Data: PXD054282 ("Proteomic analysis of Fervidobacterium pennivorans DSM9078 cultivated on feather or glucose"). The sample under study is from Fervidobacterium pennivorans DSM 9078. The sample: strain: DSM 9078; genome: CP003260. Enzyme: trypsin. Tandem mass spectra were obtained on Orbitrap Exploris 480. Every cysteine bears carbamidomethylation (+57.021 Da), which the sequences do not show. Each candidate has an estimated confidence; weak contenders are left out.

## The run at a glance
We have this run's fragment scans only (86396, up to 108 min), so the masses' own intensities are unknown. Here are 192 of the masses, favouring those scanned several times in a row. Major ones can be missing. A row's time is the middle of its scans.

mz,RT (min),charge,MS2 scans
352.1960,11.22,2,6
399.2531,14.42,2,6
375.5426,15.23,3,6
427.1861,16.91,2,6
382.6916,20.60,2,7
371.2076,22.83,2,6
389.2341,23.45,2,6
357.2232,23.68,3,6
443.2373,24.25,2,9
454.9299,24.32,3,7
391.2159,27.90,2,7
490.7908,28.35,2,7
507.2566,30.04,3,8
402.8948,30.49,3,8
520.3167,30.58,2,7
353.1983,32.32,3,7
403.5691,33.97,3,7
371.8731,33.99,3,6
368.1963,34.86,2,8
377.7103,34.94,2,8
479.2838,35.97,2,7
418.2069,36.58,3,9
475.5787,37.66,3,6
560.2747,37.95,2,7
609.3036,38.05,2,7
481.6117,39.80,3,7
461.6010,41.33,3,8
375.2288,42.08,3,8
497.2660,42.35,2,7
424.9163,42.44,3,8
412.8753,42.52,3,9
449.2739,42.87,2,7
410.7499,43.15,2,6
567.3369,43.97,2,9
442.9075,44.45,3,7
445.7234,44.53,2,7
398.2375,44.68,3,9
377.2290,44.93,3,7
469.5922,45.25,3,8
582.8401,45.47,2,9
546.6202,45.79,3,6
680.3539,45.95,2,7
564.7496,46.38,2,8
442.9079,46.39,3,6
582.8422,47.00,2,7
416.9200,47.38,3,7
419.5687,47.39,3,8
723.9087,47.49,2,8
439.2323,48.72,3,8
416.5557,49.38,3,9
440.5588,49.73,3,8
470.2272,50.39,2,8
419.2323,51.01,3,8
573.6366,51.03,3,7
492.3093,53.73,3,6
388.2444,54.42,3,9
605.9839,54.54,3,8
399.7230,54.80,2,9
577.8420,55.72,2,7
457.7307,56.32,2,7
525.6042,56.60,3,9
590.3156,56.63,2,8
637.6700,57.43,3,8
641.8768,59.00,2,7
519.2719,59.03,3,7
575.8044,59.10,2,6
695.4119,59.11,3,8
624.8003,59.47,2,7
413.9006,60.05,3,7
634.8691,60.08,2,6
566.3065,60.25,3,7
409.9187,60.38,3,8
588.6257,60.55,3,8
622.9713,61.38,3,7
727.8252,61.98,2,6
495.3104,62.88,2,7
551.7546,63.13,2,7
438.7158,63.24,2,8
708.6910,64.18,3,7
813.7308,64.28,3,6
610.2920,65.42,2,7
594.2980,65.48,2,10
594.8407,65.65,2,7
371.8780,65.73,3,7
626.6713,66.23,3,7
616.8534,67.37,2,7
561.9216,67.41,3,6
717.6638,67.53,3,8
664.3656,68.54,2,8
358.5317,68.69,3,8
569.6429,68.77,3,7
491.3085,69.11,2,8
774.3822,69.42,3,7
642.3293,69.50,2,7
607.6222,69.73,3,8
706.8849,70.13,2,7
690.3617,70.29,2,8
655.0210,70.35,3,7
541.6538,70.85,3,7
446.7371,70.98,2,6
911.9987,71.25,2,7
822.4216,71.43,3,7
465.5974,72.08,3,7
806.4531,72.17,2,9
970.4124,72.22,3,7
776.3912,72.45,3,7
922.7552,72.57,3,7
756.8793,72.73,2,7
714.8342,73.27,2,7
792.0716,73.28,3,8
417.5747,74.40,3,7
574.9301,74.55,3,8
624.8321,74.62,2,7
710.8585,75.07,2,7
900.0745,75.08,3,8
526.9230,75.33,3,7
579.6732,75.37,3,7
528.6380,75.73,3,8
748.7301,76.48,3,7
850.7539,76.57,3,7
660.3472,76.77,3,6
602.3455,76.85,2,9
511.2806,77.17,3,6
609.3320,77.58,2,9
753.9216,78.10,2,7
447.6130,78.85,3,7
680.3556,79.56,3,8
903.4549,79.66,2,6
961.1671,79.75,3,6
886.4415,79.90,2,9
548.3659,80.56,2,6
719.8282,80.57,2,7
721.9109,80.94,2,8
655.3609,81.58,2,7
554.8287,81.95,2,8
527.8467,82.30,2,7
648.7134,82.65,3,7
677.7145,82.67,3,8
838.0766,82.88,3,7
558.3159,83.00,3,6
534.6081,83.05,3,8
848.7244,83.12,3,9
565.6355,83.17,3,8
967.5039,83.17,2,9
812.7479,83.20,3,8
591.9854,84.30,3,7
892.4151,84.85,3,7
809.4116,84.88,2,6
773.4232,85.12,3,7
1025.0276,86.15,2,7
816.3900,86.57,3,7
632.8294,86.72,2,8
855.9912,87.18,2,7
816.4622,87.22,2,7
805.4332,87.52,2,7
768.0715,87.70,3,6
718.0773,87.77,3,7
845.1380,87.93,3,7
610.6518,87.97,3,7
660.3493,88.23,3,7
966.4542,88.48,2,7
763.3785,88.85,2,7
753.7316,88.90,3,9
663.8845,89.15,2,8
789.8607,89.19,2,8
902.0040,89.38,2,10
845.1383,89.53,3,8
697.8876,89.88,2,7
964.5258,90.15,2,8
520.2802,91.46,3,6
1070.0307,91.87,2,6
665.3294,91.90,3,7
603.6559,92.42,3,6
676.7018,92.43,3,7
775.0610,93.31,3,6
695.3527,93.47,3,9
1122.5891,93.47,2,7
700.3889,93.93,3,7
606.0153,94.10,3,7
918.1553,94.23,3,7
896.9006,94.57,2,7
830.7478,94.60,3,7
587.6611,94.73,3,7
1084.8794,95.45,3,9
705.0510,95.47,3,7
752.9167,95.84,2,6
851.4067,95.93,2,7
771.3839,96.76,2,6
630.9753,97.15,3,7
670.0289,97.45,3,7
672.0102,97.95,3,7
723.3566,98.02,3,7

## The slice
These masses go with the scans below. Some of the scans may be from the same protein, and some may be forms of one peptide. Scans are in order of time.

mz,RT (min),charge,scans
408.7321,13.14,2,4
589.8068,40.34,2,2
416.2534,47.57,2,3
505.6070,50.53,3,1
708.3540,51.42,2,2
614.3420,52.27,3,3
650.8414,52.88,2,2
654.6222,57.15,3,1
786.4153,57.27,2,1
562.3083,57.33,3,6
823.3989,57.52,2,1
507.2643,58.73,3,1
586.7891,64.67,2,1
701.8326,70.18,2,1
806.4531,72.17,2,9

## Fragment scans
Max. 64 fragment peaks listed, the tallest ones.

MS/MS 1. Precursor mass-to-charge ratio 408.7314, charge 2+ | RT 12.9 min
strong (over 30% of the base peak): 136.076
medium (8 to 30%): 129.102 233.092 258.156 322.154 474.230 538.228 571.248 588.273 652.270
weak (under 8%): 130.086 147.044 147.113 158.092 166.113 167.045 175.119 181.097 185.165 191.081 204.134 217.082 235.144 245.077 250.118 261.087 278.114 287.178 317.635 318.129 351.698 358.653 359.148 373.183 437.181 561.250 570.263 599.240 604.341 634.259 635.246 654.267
Ions assigned:
- 129.102: y1-H2O
- 147.113: y1
- 130.086: y1-NH3
- 373.183: b3
- 217.082: b2
Assignment: ESRPLSK
Confidence in the match: 0.30
From: Small ribosomal subunit protein uS17 (rpsQ, H9UD88), if the peptide is right

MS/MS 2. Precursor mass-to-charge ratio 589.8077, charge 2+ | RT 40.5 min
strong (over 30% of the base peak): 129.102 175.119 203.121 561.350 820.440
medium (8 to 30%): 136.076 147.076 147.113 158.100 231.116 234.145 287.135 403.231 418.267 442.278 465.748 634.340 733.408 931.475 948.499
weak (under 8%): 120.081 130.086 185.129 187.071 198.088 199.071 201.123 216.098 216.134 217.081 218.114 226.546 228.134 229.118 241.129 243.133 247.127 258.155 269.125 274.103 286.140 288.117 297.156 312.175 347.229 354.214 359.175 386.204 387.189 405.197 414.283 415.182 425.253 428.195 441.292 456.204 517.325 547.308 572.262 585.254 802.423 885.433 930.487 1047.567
Ions assigned:
- 203.121: a2
- 129.102: y1-H2O
- 820.440: y8
- 634.340: y6
- 948.499: y9
- 931.475: y9-NH3
- 231.116: b2
- 465.748: y9-H2O^2+
- 234.145: y2
- 733.408: y7
- 418.267: y4
- 147.113: y1
- 347.229: y3
- 288.117: internal SEA
- 930.487: y9-H2O
- 547.308: y5
- 228.134: internal VQ
- 359.175: b3
- 185.129: internal AL
- 201.123: internal LS
- 130.086: y1-NH3
- 199.071: internal SE-H2O
- 387.189: internal VSEA
- 198.088: internal QS-H2O
- 1047.567: y10
- 216.098: internal QS
- 217.081: internal SE
- 428.195: b4-H2O
- 216.134: y2-H2O
- 802.423: y8-H2O
Assignment: MVQSVSEALSK
Confidence in the match: 0.99
From: ATP-grasp enzyme, D-alanine-D-alanine ligase (Ferpe_0742, H9UBG9)

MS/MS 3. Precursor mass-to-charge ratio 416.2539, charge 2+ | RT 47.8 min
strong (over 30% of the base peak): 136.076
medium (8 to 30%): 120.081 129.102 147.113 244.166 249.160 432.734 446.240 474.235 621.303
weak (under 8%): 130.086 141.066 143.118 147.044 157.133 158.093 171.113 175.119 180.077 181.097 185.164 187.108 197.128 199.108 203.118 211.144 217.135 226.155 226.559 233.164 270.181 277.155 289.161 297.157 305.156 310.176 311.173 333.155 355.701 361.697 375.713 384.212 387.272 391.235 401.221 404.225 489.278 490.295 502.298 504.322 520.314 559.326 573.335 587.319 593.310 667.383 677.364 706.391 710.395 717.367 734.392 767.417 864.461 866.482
Ions assigned: -
Assignment: unidentified
A peptide near this m/z would explain some peaks: IGVIVGHADIVR (3+), giving b2 171.113, y1 175.119, b3 270.181, y3 387.272, y4 502.298, y5 573.335, y6 710.395, y7 767.417, y8 866.482

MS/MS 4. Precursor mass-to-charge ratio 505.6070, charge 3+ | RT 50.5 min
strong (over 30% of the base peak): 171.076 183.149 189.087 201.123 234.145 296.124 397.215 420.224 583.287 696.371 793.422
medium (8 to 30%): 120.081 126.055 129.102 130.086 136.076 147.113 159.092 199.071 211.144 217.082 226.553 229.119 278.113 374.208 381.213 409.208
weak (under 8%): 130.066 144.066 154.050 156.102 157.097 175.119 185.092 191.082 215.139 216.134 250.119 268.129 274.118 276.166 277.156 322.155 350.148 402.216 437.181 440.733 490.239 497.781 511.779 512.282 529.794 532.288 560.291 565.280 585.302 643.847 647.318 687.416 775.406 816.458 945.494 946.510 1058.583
Ions assigned:
- 234.145: y2
- 201.123: a2
- 129.102: y1-H2O
- 147.113: y1
- 229.119: b2
- 130.086: y1-NH3
- 216.134: y2-H2O
- 945.494: y8
- 529.794: y9^2+
- 816.458: y7
- 1058.583: y9
- 643.847: y11^2+
- 687.416: y6
Assignment: DIVEIEESRPLSK
Confidence in the match: 0.99
From: Small ribosomal subunit protein uS17 (rpsQ, H9UD88)

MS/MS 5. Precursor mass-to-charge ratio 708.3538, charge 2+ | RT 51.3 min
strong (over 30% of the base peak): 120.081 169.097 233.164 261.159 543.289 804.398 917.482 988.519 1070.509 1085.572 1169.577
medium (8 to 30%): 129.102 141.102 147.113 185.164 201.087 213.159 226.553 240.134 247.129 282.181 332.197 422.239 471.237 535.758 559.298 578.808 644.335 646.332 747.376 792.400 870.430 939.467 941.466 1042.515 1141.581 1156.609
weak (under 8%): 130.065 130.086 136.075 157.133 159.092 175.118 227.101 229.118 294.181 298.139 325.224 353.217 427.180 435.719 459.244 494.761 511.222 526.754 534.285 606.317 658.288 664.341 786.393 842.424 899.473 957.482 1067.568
Ions assigned:
- 1070.509: b10
- 543.289: b5
- 1169.577: b11
- 247.129: y2
- 870.430: b8
- 1141.581: a11
- 941.466: b9
- 644.335: b6
- 535.758: b10^2+
- 471.237: b9^2+
- 1042.515: a10
- 435.719: b8^2+
- 427.180: internal PEAE
- 298.139: internal PEA
- 526.754: b10-H2O^2+
- 229.118: y2-H2O
Assignment: SRLGETPEAEVLD
Confidence in the match: 0.99
From: Small ribosomal subunit protein uS17 (rpsQ, H9UD88)

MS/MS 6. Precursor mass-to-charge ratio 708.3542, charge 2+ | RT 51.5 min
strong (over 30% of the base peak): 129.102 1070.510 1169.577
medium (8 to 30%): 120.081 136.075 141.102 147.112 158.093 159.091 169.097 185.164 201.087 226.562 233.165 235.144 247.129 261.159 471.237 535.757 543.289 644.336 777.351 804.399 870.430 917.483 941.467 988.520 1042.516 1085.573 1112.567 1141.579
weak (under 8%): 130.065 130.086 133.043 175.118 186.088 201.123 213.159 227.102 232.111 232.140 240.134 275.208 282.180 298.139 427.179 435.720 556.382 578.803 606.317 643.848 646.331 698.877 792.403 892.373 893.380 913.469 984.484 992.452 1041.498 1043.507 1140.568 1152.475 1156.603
The same precursor as scan 5 and at about the same time. The peaks in common include scan 5's b8, b8^2+, b9, b9^2+, b10, b10^2+, b11 and y2.
Ions assigned:
- 1070.510: b10
- 1169.577: b11
- 247.129: y2
- 1141.579: a11
- 543.289: b5
- 870.430: b8
- 941.467: b9
- 644.336: b6
- 535.757: b10^2+
- 471.237: b9^2+
- 1042.516: a10
- 427.179: internal PEAE
- 435.720: b8^2+
- 298.139: internal PEA
- 913.469: a9
Assignment: SRLGETPEAEVLD
Confidence in the match: 0.99
From: Small ribosomal subunit protein uS17 (rpsQ, H9UD88)

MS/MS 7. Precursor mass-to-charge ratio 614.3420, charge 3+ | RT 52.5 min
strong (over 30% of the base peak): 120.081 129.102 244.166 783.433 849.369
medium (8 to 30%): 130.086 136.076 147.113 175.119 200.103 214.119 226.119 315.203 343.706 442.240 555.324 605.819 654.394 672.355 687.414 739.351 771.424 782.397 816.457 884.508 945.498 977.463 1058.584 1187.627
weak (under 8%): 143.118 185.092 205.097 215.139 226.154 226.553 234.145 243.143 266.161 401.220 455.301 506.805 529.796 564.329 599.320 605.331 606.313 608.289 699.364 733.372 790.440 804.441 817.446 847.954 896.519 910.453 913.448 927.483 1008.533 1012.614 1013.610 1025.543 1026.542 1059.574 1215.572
Compared with scan 4, the neutral mass is about 326.20 Da heavier. The peaks in common include scan 4's y1, y2, y6, y7, y8, y9 and y9^2+. Shifted by that mass: scan 4's b2 to 555.324 (b5 here).
Ions assigned:
- 129.102: y1-H2O
- 783.433: b7
- 945.498: y8
- 555.324: b5
- 654.394: b6
- 147.113: y1
- 816.457: y7
- 442.240: b4
- 1058.584: y9
- 687.414: y6
- 130.086: y1-NH3
- 1187.627: y10
- 927.483: y8-H2O
- 847.954: b15^2+
- 234.145: y2
- 804.441: b14^2+
- 896.519: b8
- 529.796: y9^2+
- 1008.533: b9-NH3
Assignment: RIGDIVEIEESRPLSK
Confidence in the match: 0.99
From: Small ribosomal subunit protein uS17 (rpsQ, H9UD88)

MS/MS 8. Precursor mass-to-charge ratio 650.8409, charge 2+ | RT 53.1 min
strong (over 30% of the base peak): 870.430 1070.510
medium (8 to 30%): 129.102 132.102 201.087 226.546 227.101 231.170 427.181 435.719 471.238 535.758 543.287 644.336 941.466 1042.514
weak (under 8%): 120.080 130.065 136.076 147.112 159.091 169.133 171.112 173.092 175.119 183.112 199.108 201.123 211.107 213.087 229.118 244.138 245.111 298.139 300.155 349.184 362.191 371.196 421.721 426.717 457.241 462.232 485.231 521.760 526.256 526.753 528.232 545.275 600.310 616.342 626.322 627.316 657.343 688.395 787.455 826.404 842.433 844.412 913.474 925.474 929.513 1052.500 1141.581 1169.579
Against scan 5, the neutral mass is about 115.03 Da lighter. The peaks in common include that scan's b6, b8, b8^2+, b9, b9^2+, b10, b10^2+ and b11. Shifted by that mass: scan 5's y2 to 132.102 (y1 here).
Ions assigned:
- 1070.510: b10
- 870.430: b8
- 941.466: b9
- 644.336: b6
- 1042.514: a10
- 231.170: y2
- 471.238: b9^2+
- 201.087: internal EA
- 132.102: y1
- 535.758: b10^2+
- 227.101: internal PE
- 543.287: b5
- 435.719: b8^2+
- 427.181: internal PEAE
- 1169.579: b11
- 298.139: internal PEA
- 913.474: a9
- 842.433: a8
- 199.108: internal TP
- 201.123: internal EV-CO
- 526.753: b10-H2O^2+
- 462.232: b9-H2O^2+
- 626.322: b6-H2O
- 616.342: a6
- 1141.581: a11
- 371.196: b7^2+
- 229.118: internal EV
- 244.138: b2
- 362.191: b7-H2O^2+
- 300.155: internal LGE
- 1052.500: b10-H2O
- 657.343: y6
- 526.256: b5-NH3
- 426.717: b8-H2O^2+
- 173.092: internal EA-CO
- 211.107: internal EV-H2O
- 171.112: internal LG
Assignment: SRLGETPEAEVL
Confidence in the match: 0.99
From: Small ribosomal subunit protein uS17 (rpsQ, H9UD88)

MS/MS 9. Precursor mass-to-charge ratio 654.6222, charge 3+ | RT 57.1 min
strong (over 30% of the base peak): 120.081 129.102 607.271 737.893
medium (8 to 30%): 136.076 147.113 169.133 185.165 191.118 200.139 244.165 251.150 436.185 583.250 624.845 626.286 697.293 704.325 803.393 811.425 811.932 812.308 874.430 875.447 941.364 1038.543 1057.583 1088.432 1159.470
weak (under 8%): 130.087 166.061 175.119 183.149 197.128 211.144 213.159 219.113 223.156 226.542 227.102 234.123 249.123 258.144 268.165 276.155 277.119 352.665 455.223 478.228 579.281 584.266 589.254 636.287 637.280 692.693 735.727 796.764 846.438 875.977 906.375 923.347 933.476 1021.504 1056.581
Ions assigned:
- 120.081: F immonium
- 129.102: y1-H2O
- 607.271: b5
- 874.430: b8
- 941.364: y7
- 803.393: b7
- 436.185: y3
- 136.076: Y immonium
- 1088.432: y8
- 1159.470: y9
- 191.118: internal AF-CO
- 147.113: y1
- 697.293: y5
- 583.250: y4
- 169.133: internal PV-CO
- 704.325: b6
- 249.123: internal FE-CO
- 277.119: internal FE
- 352.665: b6^2+
- 923.347: y7-H2O
- 219.113: internal AF
- 589.254: b5-H2O
- 130.087: y1-NH3
- 268.165: internal PVA
- 197.128: internal PV
- 1021.504: b9
- 258.144: y2-H2O
- 846.438: a8
- 276.155: y2
- 478.228: b4
- 227.102: internal EP
Assignment: KYDAEPVAFEDNFCEK
Confidence in the match: 0.99
From: ATP-grasp enzyme, D-alanine-D-alanine ligase (Ferpe_0742, H9UBG9)

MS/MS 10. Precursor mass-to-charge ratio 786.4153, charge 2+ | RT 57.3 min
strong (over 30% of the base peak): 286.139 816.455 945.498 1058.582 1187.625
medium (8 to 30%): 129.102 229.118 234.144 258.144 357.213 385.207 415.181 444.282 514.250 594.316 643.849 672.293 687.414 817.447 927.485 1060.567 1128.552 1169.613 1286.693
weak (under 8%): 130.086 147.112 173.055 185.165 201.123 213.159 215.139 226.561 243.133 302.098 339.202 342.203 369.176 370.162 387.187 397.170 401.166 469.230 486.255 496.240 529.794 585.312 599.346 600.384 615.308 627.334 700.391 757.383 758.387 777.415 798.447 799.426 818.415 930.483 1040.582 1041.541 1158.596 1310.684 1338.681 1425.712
Against scan 4, this peptide measures about 57.02 Da heavier. Shared peaks include that scan's y1, y2, y6, y7, y8, y9, y9^2+ and y11^2+. Shifted by that mass: scan 4's b2 to 286.139 (b3 here).
Ions assigned:
- 1187.625: y10
- 945.498: y8
- 286.139: b3
- 1058.582: y9
- 816.455: y7
- 1286.693: y11
- 687.414: y6
- 514.250: b5
- 385.207: b4
- 229.118: internal DI
- 643.849: y11^2+
- 1169.613: y10-H2O
- 444.282: y4
- 234.144: y2
- 258.144: a3
- 1128.552: b10
- 129.102: y1-H2O
- 594.316: y10^2+
- 357.213: a4
- 927.485: y8-H2O
- 486.255: a5
- 147.112: y1
- 529.794: y9^2+
- 600.384: y5
- 185.165: internal IV-CO
- 342.203: internal IVE
- 585.312: y10-H2O^2+
- 213.159: internal IV
- 700.391: y12^2+
- 201.123: internal LS
- 496.240: b5-H2O
- 215.139: internal EI-CO
- 627.334: b6
- 1338.681: b12
- 130.086: y1-NH3
- 1425.712: b13
- 799.426: y7-NH3
- 243.133: internal EI
- 173.055: b2
- 1310.684: a12
- 798.447: y7-H2O
- 777.415: precursor-H2O^2+
Assignment: GDIVEIEESRPLSK
Confidence in the match: 0.99
From: Small ribosomal subunit protein uS17 (rpsQ, H9UD88)

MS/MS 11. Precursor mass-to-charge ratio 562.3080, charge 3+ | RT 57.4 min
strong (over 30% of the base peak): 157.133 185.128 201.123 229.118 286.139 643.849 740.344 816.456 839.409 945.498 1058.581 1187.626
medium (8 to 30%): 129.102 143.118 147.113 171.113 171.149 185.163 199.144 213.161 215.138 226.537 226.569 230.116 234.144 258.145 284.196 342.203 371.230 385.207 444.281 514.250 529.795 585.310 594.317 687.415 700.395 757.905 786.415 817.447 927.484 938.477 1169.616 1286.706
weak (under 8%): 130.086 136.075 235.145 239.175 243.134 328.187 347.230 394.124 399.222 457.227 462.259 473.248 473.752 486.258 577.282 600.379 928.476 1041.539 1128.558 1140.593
Relative to scan 10, this peptide measures about 113.09 Da heavier. Recurring here: scan 10's y7, y8, y9, y9^2+, y10, y10^2+, y11^2+ and y12^2+. Shifted by that mass: scan 10's b2 to 286.139 (b3 here), b3 to 399.222 (b4 here).
Ions assigned:
- 286.139: b3
- 945.498: y8
- 1187.626: y10
- 1058.581: y9
- 229.118: internal DI
- 201.123: internal LS
- 643.849: y11^2+
- 816.456: y7
- 786.415: y14^2+
- 594.317: y10^2+
- 234.144: y2
- 529.795: y9^2+
- 171.113: b2
- 687.415: y6
- 385.207: internal GDIV
- 585.310: y10-H2O^2+
- 185.163: internal IV-CO
- 371.230: a4
- 215.138: internal EI-CO
- 213.161: internal IV
- 444.281: y4
- 143.118: a2
- 757.905: y13^2+
- 1169.616: y10-H2O
- 147.113: y1
- 129.102: y1-H2O
- 258.145: a3
- 342.203: internal IVE
- 927.484: y8-H2O
- 700.395: y12^2+
- 243.134: internal EI
- 328.187: internal DIV
- 347.230: y3
- 473.752: y8^2+ iso1
- 457.227: internal DIVE
- 473.248: y8^2+
- 130.086: y1-NH3
- 399.222: b4
- 600.379: y5
- 928.476: y8-NH3
Assignment: IGDIVEIEESRPLSK
Confidence in the match: 0.99
From: Small ribosomal subunit protein uS17 (rpsQ, H9UD88)

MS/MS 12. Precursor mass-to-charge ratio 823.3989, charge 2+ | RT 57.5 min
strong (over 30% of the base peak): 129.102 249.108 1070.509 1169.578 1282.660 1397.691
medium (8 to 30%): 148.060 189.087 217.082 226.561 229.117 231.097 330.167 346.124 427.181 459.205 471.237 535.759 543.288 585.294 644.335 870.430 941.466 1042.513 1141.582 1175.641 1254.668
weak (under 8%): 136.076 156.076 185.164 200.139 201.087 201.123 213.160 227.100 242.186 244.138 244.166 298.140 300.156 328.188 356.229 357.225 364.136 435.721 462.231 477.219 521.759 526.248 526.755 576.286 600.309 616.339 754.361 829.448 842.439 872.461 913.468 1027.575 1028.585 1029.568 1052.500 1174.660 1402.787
Against scan 6, the neutral mass is about 230.09 Da heavier. Shared peaks include scan 6's b6, b8, b8^2+, b9, b9^2+, b10, b10^2+ and b11. Moved by the same mass: that scan's y2 to 477.219 (y4 here).
Ions assigned:
- 1070.509: b10
- 1169.578: b11
- 249.108: y2
- 1397.691: b13
- 1282.660: b12
- 535.759: b10^2+
- 217.082: internal DT
- 148.060: y1
- 870.430: b8
- 941.466: b9
- 644.335: b6
- 346.124: y3-H2O
- 1141.582: a11
- 1254.668: a12
- 543.288: b5
- 231.097: y2-H2O
- 229.117: internal EV
- 189.087: internal DT-CO
- 1042.513: a10
- 471.237: b9^2+
- 459.205: y4-H2O
- 585.294: b11^2+
- 427.181: internal PEAE
- 330.167: internal LDT
- 201.087: internal EA
- 328.188: internal VLD
- 364.136: y3
- 227.100: internal PE
- 201.123: internal EV-CO
- 526.755: b10-H2O^2+
- 435.721: b8^2+
- 298.140: internal PEA
- 616.339: a6
- 913.468: a9
- 477.219: y4
- 526.248: internal PEAEV
- 576.286: y5
- 213.160: internal VL
- 300.156: internal LGE
- 185.164: internal VL-CO
- 1052.500: b10-H2O
- 842.439: a8
- 244.138: b2
- 357.225: b3
- 462.231: b9-H2O^2+
Assignment: SRLGETPEAEVLDTE
Confidence in the match: 0.99
From: Small ribosomal subunit protein uS17 (rpsQ, H9UD88)

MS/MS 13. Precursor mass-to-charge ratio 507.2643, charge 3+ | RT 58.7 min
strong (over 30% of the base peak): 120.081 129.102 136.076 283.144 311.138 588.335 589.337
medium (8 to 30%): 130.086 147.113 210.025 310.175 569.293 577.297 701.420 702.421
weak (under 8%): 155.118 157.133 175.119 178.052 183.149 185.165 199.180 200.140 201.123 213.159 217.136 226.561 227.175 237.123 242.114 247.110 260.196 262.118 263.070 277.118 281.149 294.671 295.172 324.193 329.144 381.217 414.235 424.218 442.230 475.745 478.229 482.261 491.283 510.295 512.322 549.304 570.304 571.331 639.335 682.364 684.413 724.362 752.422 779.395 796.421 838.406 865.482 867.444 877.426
Ions assigned:
- 120.081: F immonium
- 136.076: Y immonium
- 129.102: y1-H2O
- 147.113: y1
- 577.297: b5
- 569.293: y5
- 130.086: y1-NH3
- 310.175: y2
- 482.261: y4
- 478.229: b4
- 549.304: a5
- 724.362: b6
- 796.421: y7
- 838.406: b7
- 779.395: y7-NH3
- 381.217: y3
Assignment: KYDAVFNLSTAYK
Confidence in the match: 0.99
From: ATP-grasp enzyme, D-alanine-D-alanine ligase (Ferpe_0742, H9UBG9)

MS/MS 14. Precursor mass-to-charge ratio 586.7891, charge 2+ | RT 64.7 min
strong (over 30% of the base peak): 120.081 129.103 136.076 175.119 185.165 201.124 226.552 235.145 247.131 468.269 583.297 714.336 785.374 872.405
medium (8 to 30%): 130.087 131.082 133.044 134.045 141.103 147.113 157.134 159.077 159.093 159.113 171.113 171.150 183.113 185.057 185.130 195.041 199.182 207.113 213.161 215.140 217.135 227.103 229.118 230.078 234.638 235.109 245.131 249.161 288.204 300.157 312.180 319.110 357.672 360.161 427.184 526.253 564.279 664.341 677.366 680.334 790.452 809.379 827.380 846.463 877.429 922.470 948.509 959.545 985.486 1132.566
Against scan 5, the neutral mass is about 243.13 Da lighter. Recurring here: that scan's y2. Moved by the same mass: that scan's b5 to 300.157 (b3 here), b10 to 827.380 (b8 here).
Ions assigned:
- 247.131: y2
- 827.380: b8
- 134.045: y1
- 229.118: y2-H2O
- 300.157: b3
- 171.113: b2
- 809.379: b8-H2O
- 680.334: b7-H2O
Assignment: LGETPEAEVLD
Confidence in the match: 0.70
From: Small ribosomal subunit protein uS17 (rpsQ, H9UD88), if the peptide is right

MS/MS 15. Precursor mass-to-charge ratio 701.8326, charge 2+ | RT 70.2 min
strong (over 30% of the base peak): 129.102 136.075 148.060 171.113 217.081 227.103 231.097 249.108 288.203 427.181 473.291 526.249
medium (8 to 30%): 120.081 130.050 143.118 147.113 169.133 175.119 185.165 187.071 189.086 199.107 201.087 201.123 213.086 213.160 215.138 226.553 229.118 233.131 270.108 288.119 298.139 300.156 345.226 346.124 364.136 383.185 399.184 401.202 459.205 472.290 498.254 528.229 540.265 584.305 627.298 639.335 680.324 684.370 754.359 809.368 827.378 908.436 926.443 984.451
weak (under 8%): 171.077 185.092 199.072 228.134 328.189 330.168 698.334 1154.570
Relative to scan 12, this peptide measures about 243.13 Da lighter. Shared peaks include that scan's y1, y2 and y3. Shifted by that mass: scan 12's b5 to 300.156 (b3 here), b6 to 401.202 (b4 here), b8 to 627.298 (b6 here), b9 to 698.334 (b7 here), b10 to 827.378 (b8 here).
Ions assigned:
- 148.060: y1
- 249.108: y2
- 427.181: internal PEAE
- 231.097: y2-H2O
- 526.249: internal PEAEV
- 217.081: internal DT
- 171.113: b2
- 227.103: internal PE
- 298.139: internal PEA
- 346.124: y3-H2O
- 300.156: b3
- 827.378: b8
- 926.443: b9
- 189.086: internal DT-CO
- 130.050: y1-H2O
- 401.202: b4
- 229.118: internal EV
- 288.119: internal GET
- 809.368: b8-H2O
- 908.436: b9-H2O
- 639.335: internal PEAEVL
- 627.298: b6
- 185.165: internal VL-CO
- 459.205: y4-H2O
- 498.254: b5
- 213.160: internal VL
- 984.451: y9-H2O
- 201.123: internal EV-CO
- 187.071: internal GE
- 364.136: y3
- 199.107: internal TP
- 270.108: internal GET-H2O
- 680.324: b7-H2O
- 399.184: internal TPEA
- 143.118: a2
- 201.087: internal EA
- 698.334: b7
- 199.072: internal DT-H2O
- 328.189: internal VLD
- 330.168: internal LDT
Assignment: LGETPEAEVLDTE
Confidence in the match: 0.99
From: Small ribosomal subunit protein uS17 (rpsQ, H9UD88)

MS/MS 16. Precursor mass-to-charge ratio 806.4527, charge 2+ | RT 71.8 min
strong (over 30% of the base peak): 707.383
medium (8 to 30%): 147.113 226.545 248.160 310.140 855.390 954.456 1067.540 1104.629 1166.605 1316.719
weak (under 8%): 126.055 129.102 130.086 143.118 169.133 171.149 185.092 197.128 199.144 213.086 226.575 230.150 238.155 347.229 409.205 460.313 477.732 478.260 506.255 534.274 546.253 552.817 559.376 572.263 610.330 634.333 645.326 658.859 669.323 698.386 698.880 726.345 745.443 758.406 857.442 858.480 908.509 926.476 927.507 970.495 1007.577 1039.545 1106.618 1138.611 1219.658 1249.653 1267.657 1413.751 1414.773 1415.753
Ions assigned:
- 707.383: y13^2+
- 248.160: y2
- 1104.629: y10
- 310.140: internal PPD
- 147.113: y1
- 1316.719: y12
- 171.149: a2
- 552.817: y10^2+
- 908.509: y8
- 199.144: b2
- 1413.751: y13
- 129.102: y1-H2O
- 347.229: y3
- 658.859: y12^2+
- 213.086: internal PD
- 1219.658: y11
- 745.443: y7
- 130.086: y1-NH3
- 230.150: y2-H2O
- 669.323: internal PPDPVY
- 460.313: y4
- 559.376: y5
- 645.326: internal PVYGEV
- 698.880: y13-NH3^2+
- 197.128: internal VP
- 169.133: internal VP-CO
- 698.386: y13-H2O^2+
- 185.092: internal PD-CO
- 546.253: internal PVYGE
- 1007.577: y9
- 409.205: internal VPPD
- 610.330: y11^2+
Assignment: VVPPDPVYGEVLVTK
Confidence in the match: 0.99
From: Small ribosomal subunit protein uS7 (rpsG, H9UDA1)

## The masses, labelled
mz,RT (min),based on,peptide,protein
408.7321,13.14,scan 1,ESRPLSK (only a guess),"rpsQ, if the peptide is right"
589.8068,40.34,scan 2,MVQSVSEALSK,"ATP-grasp enzyme, D-alanine-D-alanine ligase (H9UBG9)"
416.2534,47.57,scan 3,unknown,-
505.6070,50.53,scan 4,DIVEIEESRPLSK,rpsQ
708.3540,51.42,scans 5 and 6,SRLGETPEAEVLD,rpsQ
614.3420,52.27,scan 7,RIGDIVEIEESRPLSK,rpsQ
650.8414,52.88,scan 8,SRLGETPEAEVL,rpsQ
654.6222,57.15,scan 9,KYDAEPVAFEDNFCEK,"ATP-grasp enzyme, D-alanine-D-alanine ligase (H9UBG9)"
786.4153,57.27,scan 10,GDIVEIEESRPLSK,rpsQ
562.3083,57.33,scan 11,IGDIVEIEESRPLSK,rpsQ
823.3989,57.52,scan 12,SRLGETPEAEVLDTE,rpsQ
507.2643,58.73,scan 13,KYDAVFNLSTAYK,"ATP-grasp enzyme, D-alanine-D-alanine ligase (H9UBG9)"
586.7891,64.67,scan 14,LGETPEAEVLD (uncertain),"rpsQ, if the peptide is right"
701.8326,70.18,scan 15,LGETPEAEVLDTE,rpsQ
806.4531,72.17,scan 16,VVPPDPVYGEVLVTK,rpsG

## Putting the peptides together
- Scans 2, 9 and 13: 3 peptides of ATP-grasp enzyme, D-alanine-D-alanine ligase (Ferpe_0742, H9UBG9). These scans cover residues 19-45 and 48-60 of its 302 residues.
- Scans 4, 5, 6, 7, 8, 10, 11, 12 and 15: 8 peptides of Small ribosomal subunit protein uS17 (rpsQ, H9UD88). These scans cover residues 52-67 and 80-94 of its 102 residues. Scans 1 and 14 may belong here too.